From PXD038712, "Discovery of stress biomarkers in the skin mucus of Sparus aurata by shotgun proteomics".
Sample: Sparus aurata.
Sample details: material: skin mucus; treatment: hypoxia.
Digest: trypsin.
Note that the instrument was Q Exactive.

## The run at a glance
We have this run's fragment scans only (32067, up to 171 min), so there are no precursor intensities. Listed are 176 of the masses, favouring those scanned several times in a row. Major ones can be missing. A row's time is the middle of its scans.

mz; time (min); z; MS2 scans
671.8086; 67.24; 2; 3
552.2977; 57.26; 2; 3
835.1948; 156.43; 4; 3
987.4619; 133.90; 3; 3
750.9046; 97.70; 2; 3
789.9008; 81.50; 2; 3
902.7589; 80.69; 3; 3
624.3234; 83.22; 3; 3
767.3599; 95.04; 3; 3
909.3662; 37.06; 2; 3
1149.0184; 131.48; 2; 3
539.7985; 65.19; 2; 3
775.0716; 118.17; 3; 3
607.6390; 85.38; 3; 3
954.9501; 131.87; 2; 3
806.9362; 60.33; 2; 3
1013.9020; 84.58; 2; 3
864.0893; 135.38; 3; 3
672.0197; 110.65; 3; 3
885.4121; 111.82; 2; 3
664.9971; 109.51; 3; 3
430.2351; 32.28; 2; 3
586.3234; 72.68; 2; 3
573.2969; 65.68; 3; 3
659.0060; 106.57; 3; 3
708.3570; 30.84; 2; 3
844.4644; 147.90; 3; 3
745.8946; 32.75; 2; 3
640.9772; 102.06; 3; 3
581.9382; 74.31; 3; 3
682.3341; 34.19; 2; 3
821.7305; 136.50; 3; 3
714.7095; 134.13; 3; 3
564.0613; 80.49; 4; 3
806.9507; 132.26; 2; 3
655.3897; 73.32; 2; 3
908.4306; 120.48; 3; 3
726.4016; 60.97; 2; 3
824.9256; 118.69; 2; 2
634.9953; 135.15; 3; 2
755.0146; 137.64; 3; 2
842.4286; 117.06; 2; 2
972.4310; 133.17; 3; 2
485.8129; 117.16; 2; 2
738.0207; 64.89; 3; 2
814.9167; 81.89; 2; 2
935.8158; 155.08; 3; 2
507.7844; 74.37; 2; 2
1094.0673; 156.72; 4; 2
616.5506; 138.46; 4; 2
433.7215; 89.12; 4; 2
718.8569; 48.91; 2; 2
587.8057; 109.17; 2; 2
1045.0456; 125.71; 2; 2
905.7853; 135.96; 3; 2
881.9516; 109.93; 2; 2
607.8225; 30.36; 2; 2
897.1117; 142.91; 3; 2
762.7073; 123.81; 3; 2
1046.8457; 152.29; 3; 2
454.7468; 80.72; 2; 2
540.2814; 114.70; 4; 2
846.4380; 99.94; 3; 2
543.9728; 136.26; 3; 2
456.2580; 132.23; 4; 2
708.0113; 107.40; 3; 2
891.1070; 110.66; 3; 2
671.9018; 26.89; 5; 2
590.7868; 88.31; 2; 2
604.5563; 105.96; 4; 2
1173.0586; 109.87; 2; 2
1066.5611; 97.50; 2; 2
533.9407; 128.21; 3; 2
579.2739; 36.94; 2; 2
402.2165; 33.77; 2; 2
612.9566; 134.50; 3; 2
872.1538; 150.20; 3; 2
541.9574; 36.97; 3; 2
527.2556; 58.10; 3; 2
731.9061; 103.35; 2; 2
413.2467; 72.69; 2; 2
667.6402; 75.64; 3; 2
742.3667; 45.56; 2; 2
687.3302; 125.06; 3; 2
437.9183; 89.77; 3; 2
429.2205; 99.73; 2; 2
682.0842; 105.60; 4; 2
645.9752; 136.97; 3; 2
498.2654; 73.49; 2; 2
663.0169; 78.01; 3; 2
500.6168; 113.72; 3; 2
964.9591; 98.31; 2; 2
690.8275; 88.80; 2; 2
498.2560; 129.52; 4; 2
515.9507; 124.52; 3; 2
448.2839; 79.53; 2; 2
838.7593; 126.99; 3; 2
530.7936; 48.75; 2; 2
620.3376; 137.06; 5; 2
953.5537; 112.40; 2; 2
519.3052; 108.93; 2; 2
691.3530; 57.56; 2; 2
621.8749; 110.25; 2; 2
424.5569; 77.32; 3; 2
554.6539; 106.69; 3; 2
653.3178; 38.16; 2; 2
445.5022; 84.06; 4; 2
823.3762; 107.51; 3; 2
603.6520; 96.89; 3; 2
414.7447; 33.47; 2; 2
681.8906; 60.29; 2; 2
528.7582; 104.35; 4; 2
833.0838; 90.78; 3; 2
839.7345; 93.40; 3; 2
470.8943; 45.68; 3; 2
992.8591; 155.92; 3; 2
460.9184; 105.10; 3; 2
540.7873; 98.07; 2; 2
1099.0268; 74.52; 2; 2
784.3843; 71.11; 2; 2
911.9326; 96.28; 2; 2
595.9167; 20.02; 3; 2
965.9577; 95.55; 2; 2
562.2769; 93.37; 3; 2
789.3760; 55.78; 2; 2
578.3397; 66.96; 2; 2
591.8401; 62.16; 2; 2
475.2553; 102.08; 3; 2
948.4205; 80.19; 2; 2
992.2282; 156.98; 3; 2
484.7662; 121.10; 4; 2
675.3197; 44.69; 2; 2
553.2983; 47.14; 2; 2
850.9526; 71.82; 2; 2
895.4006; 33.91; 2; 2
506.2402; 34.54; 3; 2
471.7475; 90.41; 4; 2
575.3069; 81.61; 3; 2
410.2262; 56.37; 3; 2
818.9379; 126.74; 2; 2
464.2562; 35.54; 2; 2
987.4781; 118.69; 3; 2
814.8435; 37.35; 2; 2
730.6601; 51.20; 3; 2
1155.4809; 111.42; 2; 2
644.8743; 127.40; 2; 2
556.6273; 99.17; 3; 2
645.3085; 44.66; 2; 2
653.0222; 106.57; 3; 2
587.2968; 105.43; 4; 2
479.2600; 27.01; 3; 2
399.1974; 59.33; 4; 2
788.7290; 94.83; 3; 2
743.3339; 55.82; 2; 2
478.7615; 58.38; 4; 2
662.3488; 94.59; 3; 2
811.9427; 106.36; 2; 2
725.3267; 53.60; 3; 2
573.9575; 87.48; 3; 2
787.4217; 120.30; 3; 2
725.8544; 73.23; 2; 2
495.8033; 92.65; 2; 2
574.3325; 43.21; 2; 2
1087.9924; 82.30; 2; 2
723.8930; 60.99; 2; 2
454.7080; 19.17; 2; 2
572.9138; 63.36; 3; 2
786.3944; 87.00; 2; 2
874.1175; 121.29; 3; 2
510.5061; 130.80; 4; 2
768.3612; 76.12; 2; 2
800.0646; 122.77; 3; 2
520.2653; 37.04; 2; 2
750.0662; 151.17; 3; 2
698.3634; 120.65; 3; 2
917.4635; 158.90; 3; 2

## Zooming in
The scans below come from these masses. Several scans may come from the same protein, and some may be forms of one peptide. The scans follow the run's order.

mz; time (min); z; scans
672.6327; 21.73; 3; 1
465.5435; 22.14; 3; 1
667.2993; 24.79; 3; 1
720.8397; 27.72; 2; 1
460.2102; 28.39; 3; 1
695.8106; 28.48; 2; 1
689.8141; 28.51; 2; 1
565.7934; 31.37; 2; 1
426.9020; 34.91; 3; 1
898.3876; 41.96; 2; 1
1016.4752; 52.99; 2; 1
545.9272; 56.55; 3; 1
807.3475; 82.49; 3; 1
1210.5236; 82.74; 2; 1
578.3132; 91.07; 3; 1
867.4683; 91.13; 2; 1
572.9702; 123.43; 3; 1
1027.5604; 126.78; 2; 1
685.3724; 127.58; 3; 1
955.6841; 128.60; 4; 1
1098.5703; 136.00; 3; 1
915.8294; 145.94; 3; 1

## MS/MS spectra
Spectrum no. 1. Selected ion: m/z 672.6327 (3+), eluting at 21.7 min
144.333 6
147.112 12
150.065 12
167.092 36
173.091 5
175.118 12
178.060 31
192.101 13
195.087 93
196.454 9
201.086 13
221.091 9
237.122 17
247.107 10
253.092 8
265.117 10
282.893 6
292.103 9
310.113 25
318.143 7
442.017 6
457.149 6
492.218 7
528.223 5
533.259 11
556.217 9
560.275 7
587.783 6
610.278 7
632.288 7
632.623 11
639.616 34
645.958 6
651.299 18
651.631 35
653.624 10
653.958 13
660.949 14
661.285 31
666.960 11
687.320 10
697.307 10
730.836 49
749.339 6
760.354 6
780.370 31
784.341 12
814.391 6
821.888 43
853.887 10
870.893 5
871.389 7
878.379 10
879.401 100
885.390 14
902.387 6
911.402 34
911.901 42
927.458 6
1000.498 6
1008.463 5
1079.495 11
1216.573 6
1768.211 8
Matched peaks: a2 167.092, y1 175.118, b2 195.087, b3-H2O 292.103, b3 310.113, b4 457.149, b5-CH4SO 492.218, a5 528.223, b5 556.217, y4 560.275, p-CH4SO^3+ 651.299, p-CH4SO^3+ 13C 651.631, y16^3+ 653.624, y16^3+ 13C 653.958, p-NH3^3+ 666.960, y11^2+ 687.320, y12^2+ 730.836, y6 760.354, y13^2+ 780.370, y14-CH4SO^2+ 821.888, y14^2+ 853.887, y15-CH4SO^2+ 879.401, y15-H2O^2+ 902.387, y15^2+ 911.402, y15^2+ 13C 911.901
Call: GHDM[+15.9949]VSAEQERAEEQQR (confidence 99%)
Source protein: FinTRIM family, member 83 (ftr83, A0A671U860)

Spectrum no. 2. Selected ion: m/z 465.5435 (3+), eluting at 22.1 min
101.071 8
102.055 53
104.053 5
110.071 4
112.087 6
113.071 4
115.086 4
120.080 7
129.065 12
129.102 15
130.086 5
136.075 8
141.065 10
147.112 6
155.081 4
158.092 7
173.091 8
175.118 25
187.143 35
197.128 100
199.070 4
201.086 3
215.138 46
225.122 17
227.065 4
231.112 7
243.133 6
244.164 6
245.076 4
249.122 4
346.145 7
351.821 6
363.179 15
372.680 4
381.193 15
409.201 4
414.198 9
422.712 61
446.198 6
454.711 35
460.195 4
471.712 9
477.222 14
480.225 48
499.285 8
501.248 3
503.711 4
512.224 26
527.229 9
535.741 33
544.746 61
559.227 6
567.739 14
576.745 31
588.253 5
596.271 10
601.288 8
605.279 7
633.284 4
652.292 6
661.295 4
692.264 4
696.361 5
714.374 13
Matched peaks: imm Q 101.071, a1 102.055, imm M 104.053, imm R-NH3 112.087, y1-NH3 158.092, y1 175.118, a2 215.138, b2-H2O 225.122, b2 243.133, y3 363.179, y6-NH3^2+ 372.680, y6^2+ 381.193, y7-CH4SO^2+ 422.712, y7-NH3^2+ 446.198, y7^2+ 454.711, y4-NH3 460.195, y4 477.222, y8-CH4SO^2+ 480.225, y8-NH3^2+ 503.711, y8^2+ 512.224, y9-CH4SO^2+ 544.746, y9-H2O^2+ 567.739, y9^2+ 576.745, y5-NH3 588.253, y10-CH4SO^2+ 601.288, y5 605.279, y10^2+ 633.284
Call: ELEDM[+15.9949]RQNGMR (confidence 99%)
Source protein: E2 ubiquitin-conjugating enzyme (ube2l3a, A0A671TQB6)

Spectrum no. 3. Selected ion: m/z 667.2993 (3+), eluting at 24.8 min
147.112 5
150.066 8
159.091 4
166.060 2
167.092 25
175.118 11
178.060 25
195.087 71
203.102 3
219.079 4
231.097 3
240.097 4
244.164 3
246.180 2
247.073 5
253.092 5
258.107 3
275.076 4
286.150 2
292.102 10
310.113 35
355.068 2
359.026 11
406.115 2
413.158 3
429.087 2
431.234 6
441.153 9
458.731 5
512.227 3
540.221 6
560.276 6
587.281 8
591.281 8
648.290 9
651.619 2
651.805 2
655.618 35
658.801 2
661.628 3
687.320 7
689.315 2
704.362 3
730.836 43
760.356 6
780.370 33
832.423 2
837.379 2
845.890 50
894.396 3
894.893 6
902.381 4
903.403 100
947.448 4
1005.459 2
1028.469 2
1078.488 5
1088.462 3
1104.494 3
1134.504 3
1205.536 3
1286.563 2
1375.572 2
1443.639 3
Against scan 1, this peptide measures about 16.00 Da lighter. The peaks in common include scan 1's b2, b3, y1, y4, y6, y11^2+, y12^2+ and y13^2+. Shifted by that mass, divided by the ion's charge: that scan's b4 to 441.153, b5 to 540.221, y14^2+ to 845.890, y15^2+ to 903.403, y16^3+ to 648.290.
Matched peaks: a2 167.092, y1 175.118, b2 195.087, int(DM-CO) 219.079, int(EQ-H2O) 240.097, int(DM) 247.073, int(HD) 253.092, int(EQ) 258.107, y2-NH3 286.150, b3-H2O 292.102, b3 310.113, a4 413.158, y3 431.234, b4 441.153, y7^2+ 458.731, a5 512.227, b5 540.221, y4 560.276, y9^2+ 587.281, y16^3+ 648.290, y10^2+ 651.805, p-NH3^3+ 661.628, y11^2+ 687.320, y5 689.315, y12^2+ 730.836, y6 760.356, y13^2+ 780.370, y14-NH3^2+ 837.379, y14^2+ 845.890, y15-H2O^2+ 894.396, y15-NH3^2+ 894.893, y15^2+ 903.403, y8-NH3 1028.469, y12-NH3 1443.639
Call: GHDMVSAEQERAEEQQR (confidence 99%)
Source protein: FinTRIM family, member 83 (ftr83, A0A671U860)

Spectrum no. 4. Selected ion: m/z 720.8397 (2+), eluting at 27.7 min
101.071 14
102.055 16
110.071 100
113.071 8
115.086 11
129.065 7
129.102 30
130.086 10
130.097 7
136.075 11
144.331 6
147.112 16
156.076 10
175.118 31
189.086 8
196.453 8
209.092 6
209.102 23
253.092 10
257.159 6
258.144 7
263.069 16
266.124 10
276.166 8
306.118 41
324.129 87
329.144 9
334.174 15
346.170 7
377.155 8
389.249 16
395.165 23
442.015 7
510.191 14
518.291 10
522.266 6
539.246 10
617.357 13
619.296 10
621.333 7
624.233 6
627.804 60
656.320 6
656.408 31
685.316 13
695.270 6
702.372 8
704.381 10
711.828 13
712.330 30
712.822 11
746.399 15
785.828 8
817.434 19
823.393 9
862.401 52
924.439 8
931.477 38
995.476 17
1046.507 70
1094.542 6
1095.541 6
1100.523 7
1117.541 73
Matched peaks: imm E 102.055, imm H 110.071, y1 175.118, int(HA) 209.102, int(DH) 253.092, y2 276.166, b3-H2O 306.118, b3 324.129, b4-H2O 377.155, y3 389.249, b4 395.165, b5 510.191, y4 518.291, y5 617.357, y11-NH3^2+ 619.296, b6 624.233, y11^2+ 627.804, y12^2+ 685.316, b7 695.270, p-H2O^2+ 711.828, y6 746.399, y7 817.434, y8 931.477, y9 1046.507, y10-NH3 1100.523, y10 1117.541
Call: ADHADNAEVELTR (confidence 99%)
Source protein: cAMP-dependent protein kinase type II-alpha regulatory subunit (PRKAR2A, A0A671YT49)

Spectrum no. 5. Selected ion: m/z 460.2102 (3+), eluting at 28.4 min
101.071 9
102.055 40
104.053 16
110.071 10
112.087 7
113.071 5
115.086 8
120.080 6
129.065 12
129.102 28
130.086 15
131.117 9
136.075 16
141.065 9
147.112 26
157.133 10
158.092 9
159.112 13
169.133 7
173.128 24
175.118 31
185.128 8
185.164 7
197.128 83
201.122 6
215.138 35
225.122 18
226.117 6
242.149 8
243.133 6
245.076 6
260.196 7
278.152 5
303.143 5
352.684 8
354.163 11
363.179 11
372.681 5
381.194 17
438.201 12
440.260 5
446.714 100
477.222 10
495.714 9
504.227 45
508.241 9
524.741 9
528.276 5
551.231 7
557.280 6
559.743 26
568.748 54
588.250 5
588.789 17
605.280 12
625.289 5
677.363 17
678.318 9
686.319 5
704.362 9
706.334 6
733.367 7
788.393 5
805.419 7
Relative to scan 2, this peptide measures about 16.00 Da lighter. Shared peaks include scan 2's b2, y1, y3, y4, y5 and y6^2+. Moved by the same mass, divided by the ion's charge: that scan's y7^2+ to 446.714, y8^2+ to 504.227, y9^2+ to 568.748, y10^2+ to 625.289.
Matched peaks: imm Q 101.071, a1 102.055, imm M 104.053, imm R-NH3 112.087, y1-NH3 158.092, y1 175.118, a2 215.138, b2-H2O 225.122, b2 243.133, int(ED) 245.076, y5^2+ 303.143, b3-H2O 354.163, y3 363.179, y6-NH3^2+ 372.681, y6^2+ 381.194, y7-NH3^2+ 438.201, y7^2+ 446.714, y4 477.222, y8-NH3^2+ 495.714, y8^2+ 504.227, y9-H2O^2+ 559.743, y9^2+ 568.748, y5-NH3 588.250, y5 605.280, y10^2+ 625.289
Call: ELEDMRQNGMR (confidence 99%)
Source protein: E2 ubiquitin-conjugating enzyme (ube2l3a, A0A671TQB6)

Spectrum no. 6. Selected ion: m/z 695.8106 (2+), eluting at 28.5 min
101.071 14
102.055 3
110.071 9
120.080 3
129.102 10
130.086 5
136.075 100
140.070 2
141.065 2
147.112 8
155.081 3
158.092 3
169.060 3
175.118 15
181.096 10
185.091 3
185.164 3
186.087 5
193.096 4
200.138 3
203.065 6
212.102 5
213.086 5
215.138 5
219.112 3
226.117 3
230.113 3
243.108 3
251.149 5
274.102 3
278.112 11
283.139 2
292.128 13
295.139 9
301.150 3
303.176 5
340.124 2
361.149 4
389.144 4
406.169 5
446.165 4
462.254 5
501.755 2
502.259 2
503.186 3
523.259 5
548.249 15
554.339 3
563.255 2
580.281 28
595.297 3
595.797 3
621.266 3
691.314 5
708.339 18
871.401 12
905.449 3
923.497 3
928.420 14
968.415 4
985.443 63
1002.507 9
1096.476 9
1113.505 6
Matched peaks: imm Q 101.071, imm Y 136.075, y1-NH3 158.092, y1 175.118, int(QG) 186.087, int(QGG) 243.108, b3 278.112, int(YQ) 292.128, y2 303.176, b4-NH3 389.144, b4 406.169, b5-NH3 446.165, b6-NH3 503.186, y4 523.259, y5-NH3 563.255, y5 580.281, y6-NH3 691.314, y6 708.339, y7 871.401, y8 928.420, y9-NH3 968.415, y9 985.443, y10-NH3 1096.476, y10 1113.505
Call: GGYQGGYQGGYQR (confidence 99%)
Source protein: Eukaryotic translation initiation factor 3 subunit C (EIF3C, A0A671YKL5)

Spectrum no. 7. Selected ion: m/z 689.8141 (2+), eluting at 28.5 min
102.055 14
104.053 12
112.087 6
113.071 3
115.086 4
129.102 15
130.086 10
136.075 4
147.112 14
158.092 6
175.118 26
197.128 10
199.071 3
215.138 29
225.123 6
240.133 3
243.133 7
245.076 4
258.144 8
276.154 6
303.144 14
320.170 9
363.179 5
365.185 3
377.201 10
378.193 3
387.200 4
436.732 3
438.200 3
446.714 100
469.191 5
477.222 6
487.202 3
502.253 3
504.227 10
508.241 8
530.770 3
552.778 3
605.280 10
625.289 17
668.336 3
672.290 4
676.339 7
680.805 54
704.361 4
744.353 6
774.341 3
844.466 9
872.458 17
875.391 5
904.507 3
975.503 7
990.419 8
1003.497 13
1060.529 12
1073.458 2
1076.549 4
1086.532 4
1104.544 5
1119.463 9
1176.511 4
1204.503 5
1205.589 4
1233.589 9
Same neutral mass as scan 5, at another charge and at about the same time. Recurring here: scan 5's y1, y3, y4, y5, y5^2+, y7^2+, y8^2+ and y10^2+.
Matched peaks: a1 102.055, imm M 104.053, imm R-NH3 112.087, y1-NH3 158.092, y1 175.118, a2 215.138, b2-H2O 225.123, b2 243.133, int(ED) 245.076, y5^2+ 303.144, y3 363.179, y7-NH3^2+ 438.200, y7^2+ 446.714, b4-H2O 469.191, y4 477.222, b4 487.202, y8^2+ 504.227, y5 605.280, y10^2+ 625.289, p-H2O^2+ 680.805, y6-NH3 744.353, b6 774.341, y7-NH3 875.391, y8-NH3 990.419, b9 1073.458, y9-NH3 1119.463, a10 1176.511, b10 1204.503
Call: ELEDMRQNGMR (confidence 99%)
Source protein: E2 ubiquitin-conjugating enzyme (ube2l3a, A0A671TQB6)
Further peaks fit a co-eluting peptide: YRPGTTPVMTEK, charge 2, m/z 690.35; its peaks: y1 147.112, y2 276.154, b2 320.170, y3 377.201, y4 508.241, b6 676.339, y6 704.361, b8 872.458, b9 1003.497, y10 1060.529, b10 1104.544, b11 1233.589

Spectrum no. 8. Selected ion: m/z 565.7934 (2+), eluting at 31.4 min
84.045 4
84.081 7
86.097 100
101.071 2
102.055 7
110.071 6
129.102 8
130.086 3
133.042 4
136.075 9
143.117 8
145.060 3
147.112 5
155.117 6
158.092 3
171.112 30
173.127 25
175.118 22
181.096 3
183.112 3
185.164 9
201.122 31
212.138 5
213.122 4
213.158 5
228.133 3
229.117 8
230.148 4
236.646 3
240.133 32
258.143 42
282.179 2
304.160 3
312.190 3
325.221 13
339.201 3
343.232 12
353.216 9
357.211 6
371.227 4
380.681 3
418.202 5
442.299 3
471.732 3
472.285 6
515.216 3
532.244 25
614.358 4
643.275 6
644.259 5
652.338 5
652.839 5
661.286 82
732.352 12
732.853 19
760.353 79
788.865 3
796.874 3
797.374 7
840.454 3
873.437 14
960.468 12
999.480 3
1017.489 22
Matched peaks: imm E-H2O 84.045, imm L/I 86.097, imm E 102.055, a2 143.117, int(GS) 145.060, y1-NH3 158.092, b2 171.112, int(SL-CO) 173.127, y1 175.118, int(SL-H2O) 183.112, int(LV-CO) 185.164, int(SL) 201.122, int(LV) 213.158, int(VE) 229.117, a3 230.148, b3-H2O 240.133, b3 258.143, y2 304.160, a4 343.232, b4-H2O 353.216, int(GSLV) 357.211, b4 371.227, y6^2+ 380.681, y3 418.202, y8-H2O^2+ 471.732, y4-NH3 515.216, y4 532.244, y5-H2O 643.275, y5-NH3 644.259, y5 661.286, y6 760.353, y7 873.437, y8 960.468, y9-H2O 999.480, y9 1017.489
Call: LGSLVENNER (confidence 99%)
Source protein: Eukaryotic translation initiation factor 3 subunit C (EIF3C, A0A671YKL5)

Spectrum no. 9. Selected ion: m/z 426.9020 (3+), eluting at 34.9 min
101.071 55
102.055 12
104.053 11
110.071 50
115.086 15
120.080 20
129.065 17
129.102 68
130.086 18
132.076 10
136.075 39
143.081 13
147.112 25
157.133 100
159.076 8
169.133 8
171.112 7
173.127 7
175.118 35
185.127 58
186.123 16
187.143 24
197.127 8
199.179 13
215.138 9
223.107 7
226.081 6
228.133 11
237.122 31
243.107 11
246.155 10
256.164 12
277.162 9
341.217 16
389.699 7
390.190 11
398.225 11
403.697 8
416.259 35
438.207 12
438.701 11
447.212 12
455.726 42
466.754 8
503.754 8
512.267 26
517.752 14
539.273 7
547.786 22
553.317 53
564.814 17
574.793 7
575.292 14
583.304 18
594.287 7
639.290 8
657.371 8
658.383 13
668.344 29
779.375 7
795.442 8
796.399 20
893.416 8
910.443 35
Matched peaks: imm Q 101.071, imm H 110.071, int(AA-CO) 115.086, int(AA) 143.081, a2 157.133, int(GL) 171.112, y1 175.118, b2 185.127, int(LN) 228.133, int(NQ) 243.107, y2 246.155, b3 256.164, y5^2+ 277.162, y7-H2O^2+ 389.699, y7-NH3^2+ 390.190, y4 416.259, y8-NH3^2+ 447.212, y8^2+ 455.726, y9-NH3^2+ 503.754, y9^2+ 512.267, y10-NH3^2+ 539.273, y10^2+ 547.786, y5 553.317, y11-NH3^2+ 574.793, y11^2+ 583.304, y6 668.344, y7-NH3 779.375, y7 796.399, y8-NH3 893.416, y8 910.443
Call: IAALNQDHGLAR (confidence 99%)
Source protein: 2-oxoadipate dehydrogenase complex component E1 (DHTKD1, A0A671UUT2)

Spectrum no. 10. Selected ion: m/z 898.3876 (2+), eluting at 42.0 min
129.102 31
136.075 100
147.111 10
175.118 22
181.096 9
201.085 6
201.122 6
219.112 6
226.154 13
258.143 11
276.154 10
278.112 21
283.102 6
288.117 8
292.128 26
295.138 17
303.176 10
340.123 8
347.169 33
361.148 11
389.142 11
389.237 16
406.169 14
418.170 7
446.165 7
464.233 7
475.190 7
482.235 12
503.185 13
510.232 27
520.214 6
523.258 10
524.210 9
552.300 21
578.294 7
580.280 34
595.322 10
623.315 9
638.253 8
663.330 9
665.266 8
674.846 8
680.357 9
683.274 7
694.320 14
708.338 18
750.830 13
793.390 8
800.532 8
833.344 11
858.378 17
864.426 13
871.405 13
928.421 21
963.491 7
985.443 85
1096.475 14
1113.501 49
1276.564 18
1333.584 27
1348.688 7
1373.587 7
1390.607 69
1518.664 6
Relative to scan 6, this peptide measures about 405.15 Da heavier. Recurring here: scan 6's y2, y4, y5, y6, y7, y8, y9 and y10.
Matched peaks: imm Y 136.075, y1 175.118, b3 278.112, int(YQ) 292.128, y2 303.176, b4-NH3 389.142, b4 406.169, b5-NH3 446.165, b6-NH3 503.185, b6 520.214, y4 523.258, y5 580.280, b7-H2O 665.266, b7 683.274, y6 708.338, y7 871.405, y8 928.421, y9 985.443, y10-NH3 1096.475, y10 1113.501, y11 1276.564, y12 1333.584, y13-NH3 1373.587, y13 1390.607, y14 1518.664
Call: GGYQGGYQGGYQGGYQR (confidence 90%)
Source protein: Eukaryotic translation initiation factor 3 subunit C (EIF3C, A0A671YKL5)
Further peaks fit a co-eluting peptide: KAEAEAEEPKEEEEEVAVTESTEK, charge 3, m/z 897.75; its peaks: y1 147.111, y2 276.154, y4 464.233, y6 694.320, y7 793.390, b8 858.378, y8 864.426, y9 963.491

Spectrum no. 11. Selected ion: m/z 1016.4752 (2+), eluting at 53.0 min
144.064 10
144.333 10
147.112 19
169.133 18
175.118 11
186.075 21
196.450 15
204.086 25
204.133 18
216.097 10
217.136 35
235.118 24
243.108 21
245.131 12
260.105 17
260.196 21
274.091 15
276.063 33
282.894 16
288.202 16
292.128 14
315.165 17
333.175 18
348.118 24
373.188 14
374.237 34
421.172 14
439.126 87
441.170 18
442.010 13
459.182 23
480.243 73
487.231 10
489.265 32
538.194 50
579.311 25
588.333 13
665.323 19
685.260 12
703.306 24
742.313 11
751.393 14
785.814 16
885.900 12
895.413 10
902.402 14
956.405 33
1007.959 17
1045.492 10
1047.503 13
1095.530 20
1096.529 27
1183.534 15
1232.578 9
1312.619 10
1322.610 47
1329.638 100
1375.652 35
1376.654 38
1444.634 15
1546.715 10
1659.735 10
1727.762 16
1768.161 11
Matched peaks: y1 147.112, a2 217.136, b2 245.131, y2 260.196, b3 373.188, y3 374.237, int(QEY) 421.172, int(QNTD) 459.182, b4 487.231, y4 489.265, y5 588.333, y11^2+ 665.323, b6 703.306, int(PHSQEY) 742.313, y6 751.393, y15-NH3^2+ 885.900, p-NH3^2+ 1007.959, y9 1095.530, y9 13C 1096.529, y10 1232.578, y11-NH3 1312.619, y11 1329.638, y14 1659.735
Call: IMQNTDPHSQEYVDNLK (confidence 99%)
Source protein: Eukaryotic translation initiation factor 3 subunit C (EIF3C, A0A671YKL5)

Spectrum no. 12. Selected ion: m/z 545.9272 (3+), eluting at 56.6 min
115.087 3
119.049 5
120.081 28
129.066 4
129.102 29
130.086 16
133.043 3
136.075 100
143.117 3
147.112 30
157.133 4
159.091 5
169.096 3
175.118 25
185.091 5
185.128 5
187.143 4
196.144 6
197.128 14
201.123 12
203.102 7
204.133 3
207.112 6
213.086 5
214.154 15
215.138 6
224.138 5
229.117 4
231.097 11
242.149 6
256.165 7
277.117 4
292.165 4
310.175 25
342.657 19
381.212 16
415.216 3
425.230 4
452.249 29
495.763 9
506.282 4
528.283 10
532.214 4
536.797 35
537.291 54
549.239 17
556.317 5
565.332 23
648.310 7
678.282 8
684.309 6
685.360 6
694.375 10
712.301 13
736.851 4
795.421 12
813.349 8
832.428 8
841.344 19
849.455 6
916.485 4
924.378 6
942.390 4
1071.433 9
Matched peaks: y1-H2O 129.102, y1-NH3 130.086, imm Y 136.075, y1 147.112, int(IA-CO) 157.133, int(IA) 185.128, int(ET-CO) 203.102, int(ET-H2O) 213.086, int(ET) 231.097, int(IAA) 256.165, y2-H2O 292.165, y2 310.175, y3 381.212, int(TEIA) 415.216, y4 452.249, b4-NH3 532.214, b4 549.239, y5 565.332, a5 684.309, y6 694.375, b5 712.301, y12^2+ 736.851, y7 795.421, a6 813.349, b6 841.344, b7-H2O 924.378, b7 942.390, b8 1071.433
Call: YNRDYETEIAAYK (confidence 99%)
Source protein: Eukaryotic translation initiation factor 3 subunit C (EIF3C, A0A671YKL5)

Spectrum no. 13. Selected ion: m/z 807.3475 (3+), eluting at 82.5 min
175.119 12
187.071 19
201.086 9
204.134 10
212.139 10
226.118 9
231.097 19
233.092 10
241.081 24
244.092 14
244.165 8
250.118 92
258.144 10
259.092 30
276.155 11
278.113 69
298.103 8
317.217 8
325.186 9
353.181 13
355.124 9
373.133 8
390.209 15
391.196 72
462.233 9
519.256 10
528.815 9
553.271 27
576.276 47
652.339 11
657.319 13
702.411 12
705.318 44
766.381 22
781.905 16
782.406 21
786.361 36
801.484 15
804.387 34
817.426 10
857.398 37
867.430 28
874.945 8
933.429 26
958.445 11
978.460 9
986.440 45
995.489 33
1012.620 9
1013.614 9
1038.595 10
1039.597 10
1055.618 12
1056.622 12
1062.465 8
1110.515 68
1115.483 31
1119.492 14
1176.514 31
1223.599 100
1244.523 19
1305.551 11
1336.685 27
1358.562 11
Matched peaks: int(EGG) 244.092, y2-H2O 258.144, y2 276.155, int(EEGG) 373.133, y3 462.233, y4 519.256, y5 576.276, b5 657.319, y6 705.318, b6 786.361, y7 804.387, b7 857.398, y8 933.429, a8 958.445, b8 986.440, y9 1062.465, b9 1115.483, y10 1119.492, y11 1176.514, b10 1244.523, y12 1305.551, b12 1358.562
Call: ERLEEEAEEEGGEEVEGGWEK (confidence 99%)
Source protein: Eukaryotic translation initiation factor 3 subunit C (EIF3C, A0A671YKL5)
Further peaks fit a co-eluting peptide: NYILDQTNVYGSAR, charge 2, m/z 807.40; its peaks: y1 175.119, b2 278.113, y4 390.209, b3 391.196, y5 553.271, y6 652.339, y7 766.381, y8 867.430, y9 995.489, y10 1110.515, y11 1223.599, y12 1336.685

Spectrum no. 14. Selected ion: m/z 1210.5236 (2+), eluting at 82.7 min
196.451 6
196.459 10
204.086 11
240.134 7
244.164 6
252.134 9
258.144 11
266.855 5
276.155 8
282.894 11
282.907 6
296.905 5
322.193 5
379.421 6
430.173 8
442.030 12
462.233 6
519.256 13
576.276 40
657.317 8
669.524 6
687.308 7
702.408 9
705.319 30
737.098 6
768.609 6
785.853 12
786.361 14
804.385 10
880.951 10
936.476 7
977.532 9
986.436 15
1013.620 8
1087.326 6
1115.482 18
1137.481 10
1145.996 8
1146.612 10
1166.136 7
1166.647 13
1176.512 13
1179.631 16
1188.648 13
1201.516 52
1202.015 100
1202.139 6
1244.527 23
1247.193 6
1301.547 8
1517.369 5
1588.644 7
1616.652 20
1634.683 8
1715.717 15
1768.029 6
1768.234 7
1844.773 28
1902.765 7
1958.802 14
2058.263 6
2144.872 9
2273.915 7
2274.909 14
Same neutral mass as scan 13, in a different charge state and at about the same time. Recurring here: that scan's b10, y2, y3, y4, y5, y6, y7 and y11.
Matched peaks: y2-H2O 258.144, y2 276.155, int(EGGW) 430.173, y3 462.233, y4 519.256, y5 576.276, b5 657.317, y6-H2O 687.308, y6 705.319, b6 786.361, y7 804.385, b8 986.436, b9 1115.482, y20^2+ 1145.996, y11 1176.512, p-H2O^2+ 1201.516, p-NH3^2+ 1202.015, b10 1244.527, b11 1301.547, b14 1616.652, y15 1634.683, b15 1715.717, b16 1844.773, b18 1958.802, b19 2144.872, b20 2273.915, b20 13C 2274.909
Call: ERLEEEAEEEGGEEVEGGWEK (confidence 99%)
Source protein: Eukaryotic translation initiation factor 3 subunit C (EIF3C, A0A671YKL5)

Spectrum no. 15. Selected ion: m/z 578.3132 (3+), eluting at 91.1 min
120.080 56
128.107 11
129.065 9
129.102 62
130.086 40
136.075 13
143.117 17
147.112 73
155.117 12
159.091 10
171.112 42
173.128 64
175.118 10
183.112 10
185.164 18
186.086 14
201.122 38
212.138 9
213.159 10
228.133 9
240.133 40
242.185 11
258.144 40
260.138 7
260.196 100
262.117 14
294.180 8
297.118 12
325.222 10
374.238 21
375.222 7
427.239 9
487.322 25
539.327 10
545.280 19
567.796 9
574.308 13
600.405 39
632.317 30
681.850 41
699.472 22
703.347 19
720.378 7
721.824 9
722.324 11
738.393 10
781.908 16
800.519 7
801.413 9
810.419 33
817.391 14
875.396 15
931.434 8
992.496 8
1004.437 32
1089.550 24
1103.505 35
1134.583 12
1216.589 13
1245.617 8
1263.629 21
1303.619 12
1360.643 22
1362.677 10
Against scan 8, this peptide measures about 602.35 Da heavier. The peaks in common include scan 8's b2 and b3. Moved by the same mass, divided by the ion's charge: scan 8's y4 to 1134.583 (y9 here), y5 to 1263.629 (y10 here), y6^2+ to 681.850 (y11^2+ here).
Matched peaks: imm F 120.080, y1-H2O 129.102, y1-NH3 130.086, a2 143.117, y1 147.112, b2 171.112, int(SL-CO) 173.128, int(SL-H2O) 183.112, int(LV-CO) 185.164, int(SL) 201.122, int(LV) 213.159, b3-H2O 240.133, y2-H2O 242.185, b3 258.144, y2 260.196, y3 375.222, y9^2+ 567.796, y10^2+ 632.317, y11^2+ 681.850, y12^2+ 738.393, y13^2+ 781.908, y14-H2O^2+ 801.413, y14^2+ 810.419, y9 1134.583, y10-H2O 1245.617, y10 1263.629
Call: LGSLVENNERVFDLK (confidence 99%)
Source protein: Eukaryotic translation initiation factor 3 subunit C (EIF3C, A0A671YKL5)

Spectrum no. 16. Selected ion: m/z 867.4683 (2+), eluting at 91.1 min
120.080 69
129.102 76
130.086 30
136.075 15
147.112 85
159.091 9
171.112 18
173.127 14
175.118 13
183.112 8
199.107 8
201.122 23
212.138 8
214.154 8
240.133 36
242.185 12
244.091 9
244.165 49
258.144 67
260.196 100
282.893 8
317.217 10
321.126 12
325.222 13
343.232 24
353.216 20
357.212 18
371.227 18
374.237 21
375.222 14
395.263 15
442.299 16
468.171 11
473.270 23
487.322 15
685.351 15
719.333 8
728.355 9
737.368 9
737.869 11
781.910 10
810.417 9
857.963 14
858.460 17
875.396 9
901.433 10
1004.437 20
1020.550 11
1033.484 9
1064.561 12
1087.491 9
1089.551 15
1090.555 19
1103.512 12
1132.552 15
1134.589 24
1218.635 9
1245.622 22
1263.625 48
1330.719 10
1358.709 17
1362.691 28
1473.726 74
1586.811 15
Matched peaks: imm F 120.080, y1-H2O 129.102, y1-NH3 130.086, y1 147.112, b2 171.112, int(SL-CO) 173.127, int(SL-H2O) 183.112, int(SL) 201.122, b3-H2O 240.133, y2-H2O 242.185, int(EN) 244.091, b3 258.144, y2 260.196, a4 343.232, b4-H2O 353.216, y3-H2O 357.212, b4 371.227, y3 375.222, b13-H2O^2+ 728.355, b13^2+ 737.368, b13^2+ 13C 737.869, y13^2+ 781.910, y14^2+ 810.417, p-H2O^2+ 857.963, p-H2O^2+ 13C 858.460, y8 1020.550, y9 1134.589, y10-H2O 1245.622, y10 1263.625, b12 1358.709, y11 1362.691, b13 1473.726, b14 1586.811
Call: LGSLVENNERVFDLK isolated at M+1 (confidence 99%)
Source protein: Eukaryotic translation initiation factor 3 subunit C (EIF3C, A0A671YKL5)

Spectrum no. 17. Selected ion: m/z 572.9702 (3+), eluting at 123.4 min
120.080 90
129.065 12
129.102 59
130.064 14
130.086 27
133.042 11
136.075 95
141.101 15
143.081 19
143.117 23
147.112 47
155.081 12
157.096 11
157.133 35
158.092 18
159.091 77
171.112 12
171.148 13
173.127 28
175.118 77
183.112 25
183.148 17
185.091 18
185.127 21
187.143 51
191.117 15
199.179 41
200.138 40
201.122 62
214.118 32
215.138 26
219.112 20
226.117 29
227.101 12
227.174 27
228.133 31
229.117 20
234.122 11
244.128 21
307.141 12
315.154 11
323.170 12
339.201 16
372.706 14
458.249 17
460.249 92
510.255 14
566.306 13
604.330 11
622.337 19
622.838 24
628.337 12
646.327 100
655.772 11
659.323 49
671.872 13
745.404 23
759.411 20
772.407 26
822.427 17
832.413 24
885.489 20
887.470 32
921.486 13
Matched peaks: b2 143.081, y1-NH3 158.092, imm W 159.091, y1 175.118, b3-H2O 226.117, b3 244.128, y5-NH3^2+ 315.154, b4-H2O 339.201, y4 460.249, y5 646.327, y6 759.411, y8 887.470
Call: AATIAATTEGALWGLDR (confidence 90%)
Source protein: cAMP-dependent protein kinase type II-alpha regulatory subunit (PRKAR2A, A0A671YT49)

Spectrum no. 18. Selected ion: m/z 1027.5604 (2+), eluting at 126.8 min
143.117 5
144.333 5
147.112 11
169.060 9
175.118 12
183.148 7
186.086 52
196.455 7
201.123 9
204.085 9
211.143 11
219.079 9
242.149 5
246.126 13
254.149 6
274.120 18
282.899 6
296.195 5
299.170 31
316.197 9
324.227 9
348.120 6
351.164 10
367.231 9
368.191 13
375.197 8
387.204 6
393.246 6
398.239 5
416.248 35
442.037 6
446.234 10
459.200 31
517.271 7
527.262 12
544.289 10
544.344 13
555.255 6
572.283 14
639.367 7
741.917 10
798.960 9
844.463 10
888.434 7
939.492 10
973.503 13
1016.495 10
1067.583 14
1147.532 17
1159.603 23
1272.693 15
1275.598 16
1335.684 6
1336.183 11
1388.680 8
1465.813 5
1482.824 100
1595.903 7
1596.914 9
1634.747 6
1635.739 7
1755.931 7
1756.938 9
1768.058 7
Matched peaks: y1 147.112, b2-NH3 169.060, int(LP-CO) 183.148, b2 186.086, int(IS) 201.123, int(LP) 211.143, int(QI) 242.149, int(IC[+57.0215]-CO) 246.126, int(IC[+57.0215]) 274.120, b3 299.170, int(LPI) 324.227, int(IC[+57.0215]L) 387.204, y4-H2O 398.239, y4 416.248, b4 459.200, a5 544.289, y5 544.344, b5-NH3 555.255, b5 572.283, int(PIISVE) 639.367, y13^2+ 741.917, y7 844.463, y8 973.503, y10 1159.603, y11 1272.693, y13 1482.824, y14 1595.903, y14 13C 1596.914, y15 1755.931, y15 13C 1756.938
Call: GQIC[+57.0215]LPIISVENWKPATK (confidence 99%)
Source protein: E2 ubiquitin-conjugating enzyme (ube2l3a, A0A671TQB6)

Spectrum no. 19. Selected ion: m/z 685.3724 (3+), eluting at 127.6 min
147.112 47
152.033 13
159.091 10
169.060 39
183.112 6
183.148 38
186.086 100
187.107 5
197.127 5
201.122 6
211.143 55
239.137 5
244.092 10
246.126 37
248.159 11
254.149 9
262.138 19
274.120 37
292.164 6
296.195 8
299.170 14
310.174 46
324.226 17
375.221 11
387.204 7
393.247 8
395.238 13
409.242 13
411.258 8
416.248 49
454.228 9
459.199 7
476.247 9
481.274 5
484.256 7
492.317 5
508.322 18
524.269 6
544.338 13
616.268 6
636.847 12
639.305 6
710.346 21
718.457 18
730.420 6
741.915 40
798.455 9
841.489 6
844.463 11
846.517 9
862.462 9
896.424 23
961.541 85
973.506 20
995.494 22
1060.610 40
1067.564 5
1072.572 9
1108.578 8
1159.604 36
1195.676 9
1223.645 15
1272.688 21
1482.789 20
Same neutral mass as scan 18, at another charge. The peaks in common include scan 18's y1, y4, y5, y7, y8, y10, y11 and y13^2+.
Matched peaks: y1 147.112, imm W 159.091, b2-NH3 169.060, b2 186.086, y2 248.159, b3 299.170, int(LPI) 324.226, int(IC[+57.0215]L) 387.204, int(PIIS) 411.258, y4 416.248, b4 459.199, int(IC[+57.0215]LP) 484.256, y5 544.338, y11^2+ 636.847, y6 730.420, y13^2+ 741.915, y14^2+ 798.455, y7 844.463, y8 973.506, y9 1072.572, y10 1159.604, y11 1272.688
Call: GQIC[+57.0215]LPIISVENWKPATK (confidence 99%)
Source protein: E2 ubiquitin-conjugating enzyme (ube2l3a, A0A671TQB6)

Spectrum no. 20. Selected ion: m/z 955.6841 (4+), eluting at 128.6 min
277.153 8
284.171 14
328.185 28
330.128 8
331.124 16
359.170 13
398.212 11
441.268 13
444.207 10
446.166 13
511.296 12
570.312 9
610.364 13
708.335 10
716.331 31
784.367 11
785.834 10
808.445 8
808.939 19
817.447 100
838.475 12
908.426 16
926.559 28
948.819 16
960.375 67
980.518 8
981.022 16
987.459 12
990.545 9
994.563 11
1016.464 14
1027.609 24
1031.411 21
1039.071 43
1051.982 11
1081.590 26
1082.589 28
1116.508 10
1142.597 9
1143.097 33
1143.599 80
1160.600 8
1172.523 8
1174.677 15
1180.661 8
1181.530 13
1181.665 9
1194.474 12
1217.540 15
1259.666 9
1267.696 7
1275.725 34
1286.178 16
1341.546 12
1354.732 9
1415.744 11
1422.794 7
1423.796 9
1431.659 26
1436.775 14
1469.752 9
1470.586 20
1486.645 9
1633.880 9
Matched peaks: none made
Call: no confident match

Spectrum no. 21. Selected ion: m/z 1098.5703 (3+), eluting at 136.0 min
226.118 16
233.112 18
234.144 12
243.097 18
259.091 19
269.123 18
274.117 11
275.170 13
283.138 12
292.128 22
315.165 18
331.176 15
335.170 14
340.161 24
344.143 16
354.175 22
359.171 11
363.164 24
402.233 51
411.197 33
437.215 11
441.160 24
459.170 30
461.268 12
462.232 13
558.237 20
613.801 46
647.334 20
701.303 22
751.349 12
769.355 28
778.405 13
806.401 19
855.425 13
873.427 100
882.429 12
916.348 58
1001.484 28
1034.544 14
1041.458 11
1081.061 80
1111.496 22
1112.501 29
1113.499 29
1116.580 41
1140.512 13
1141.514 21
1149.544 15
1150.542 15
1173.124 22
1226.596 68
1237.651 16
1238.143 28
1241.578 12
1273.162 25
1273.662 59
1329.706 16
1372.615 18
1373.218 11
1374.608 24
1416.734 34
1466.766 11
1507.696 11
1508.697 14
Matched peaks: int(APG) 226.118, b3-H2O 274.117, y2 275.170, b3 292.128, int(QSV) 315.165, a4 335.170, b4 363.164, y4 461.268, b5 462.232, y10 1034.544, y21^2+ 1081.061, y22^2+ 1116.580, y23^2+ 1173.124, y24^2+ 1237.651, y24^2+ 13C 1238.143, y25^2+ 1273.162, y25^2+ 13C 1273.662, y26^2+ 1329.706, y27^2+ 1373.218, y28^2+ 1416.734
Call: FSGAVSSLAELAPGTSFRPVLGDTSVSAQSVQK (confidence 90%)
Source protein: 2-oxoadipate dehydrogenase complex component E1 (DHTKD1, A0A671UUT2)

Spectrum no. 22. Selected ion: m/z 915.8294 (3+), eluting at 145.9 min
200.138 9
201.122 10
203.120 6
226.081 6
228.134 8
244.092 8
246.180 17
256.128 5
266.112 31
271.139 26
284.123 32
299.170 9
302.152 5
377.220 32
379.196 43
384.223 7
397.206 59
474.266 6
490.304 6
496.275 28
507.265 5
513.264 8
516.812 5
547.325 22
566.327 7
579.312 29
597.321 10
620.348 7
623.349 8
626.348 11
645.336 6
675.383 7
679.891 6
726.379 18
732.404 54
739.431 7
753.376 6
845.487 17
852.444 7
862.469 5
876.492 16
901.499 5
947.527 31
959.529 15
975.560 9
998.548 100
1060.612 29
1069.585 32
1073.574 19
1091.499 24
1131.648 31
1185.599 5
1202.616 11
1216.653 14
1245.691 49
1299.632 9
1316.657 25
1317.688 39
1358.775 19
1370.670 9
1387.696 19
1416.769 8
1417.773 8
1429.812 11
Matched peaks: int(NI-CO) 200.138, int(NE-H2O) 226.081, int(NI) 228.134, int(NE) 244.092, y2 246.180, b3 271.139, int(LAN) 299.170, int(GIM) 302.152, y3 377.220, b4 384.223, b9^2+ 474.266, y4 490.304, b5 513.264, y5 547.325, b11^2+ 566.327, b12^2+ 623.349, b6 626.348, y6 675.383, b13^2+ 679.891, y7 732.404, b7 739.431, y8 845.487, b8 876.492, b9 947.527, y9 959.529, b10 1060.612, y10 1073.574, b11 1131.648, y11-NH3 1185.599, y11 1202.616, b12 1245.691, y12-NH3 1299.632, y12 1316.657, b13 1358.775, y13-NH3 1370.670, y13 1387.696, b14 1429.812
Call: AAQIELLHALANIANENNLGQGIMVK (confidence 99%)
Source protein: Eukaryotic translation initiation factor 3 subunit C (EIF3C, A0A671YKL5)

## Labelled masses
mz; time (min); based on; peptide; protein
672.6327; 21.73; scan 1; GHDM[+15.9949]VSAEQERAEEQQR; ftr83
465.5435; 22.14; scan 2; ELEDM[+15.9949]RQNGMR; ube2l3a
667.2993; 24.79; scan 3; GHDMVSAEQERAEEQQR; ftr83
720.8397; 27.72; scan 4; ADHADNAEVELTR; PRKAR2A
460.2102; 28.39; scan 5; ELEDMRQNGMR; ube2l3a
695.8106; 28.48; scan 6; GGYQGGYQGGYQR; EIF3C
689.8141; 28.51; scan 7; ELEDMRQNGMR; ube2l3a
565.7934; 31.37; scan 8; LGSLVENNER; EIF3C
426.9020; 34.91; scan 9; IAALNQDHGLAR; DHTKD1
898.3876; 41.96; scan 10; GGYQGGYQGGYQGGYQR; EIF3C
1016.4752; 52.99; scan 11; IMQNTDPHSQEYVDNLK; EIF3C
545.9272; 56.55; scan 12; YNRDYETEIAAYK; EIF3C
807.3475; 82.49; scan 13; ERLEEEAEEEGGEEVEGGWEK; EIF3C
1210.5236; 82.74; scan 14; ERLEEEAEEEGGEEVEGGWEK; EIF3C
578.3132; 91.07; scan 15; LGSLVENNERVFDLK; EIF3C
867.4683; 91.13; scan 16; LGSLVENNERVFDLK isolated at M+1; EIF3C
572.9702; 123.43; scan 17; AATIAATTEGALWGLDR; PRKAR2A
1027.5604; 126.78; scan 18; GQIC[+57.0215]LPIISVENWKPATK; ube2l3a
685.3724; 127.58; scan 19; GQIC[+57.0215]LPIISVENWKPATK; ube2l3a
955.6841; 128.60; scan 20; unknown; -
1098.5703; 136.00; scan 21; FSGAVSSLAELAPGTSFRPVLGDTSVSAQSVQK; DHTKD1
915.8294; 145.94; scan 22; AAQIELLHALANIANENNLGQGIMVK; EIF3C

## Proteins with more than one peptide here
- Scans 2, 5, 7, 18 and 19: 2 peptides of E2 ubiquitin-conjugating enzyme (ube2l3a, A0A671TQB6). These scans cover residues 10-20 and 83-100 of its 154 residues.
- Scans 4 and 17: 2 peptides of cAMP-dependent protein kinase type II-alpha regulatory subunit (PRKAR2A, A0A671YT49). These scans cover residues 220-236 and 318-330 of its 402 residues.
- Scans 6, 8, 10, 11, 12, 13, 14, 15, 16 and 22: 8 peptides of Eukaryotic translation initiation factor 3 subunit C (EIF3C, A0A671YKL5). These scans cover residues 147-159, 284-304, 347-372, 457-473, 861-875 and 914-930 of its 941 residues.
- Scans 9 and 21: 2 peptides of 2-oxoadipate dehydrogenase complex component E1 (DHTKD1, A0A671UUT2). These scans cover residues 52-63 and 777-809 of its 923 residues.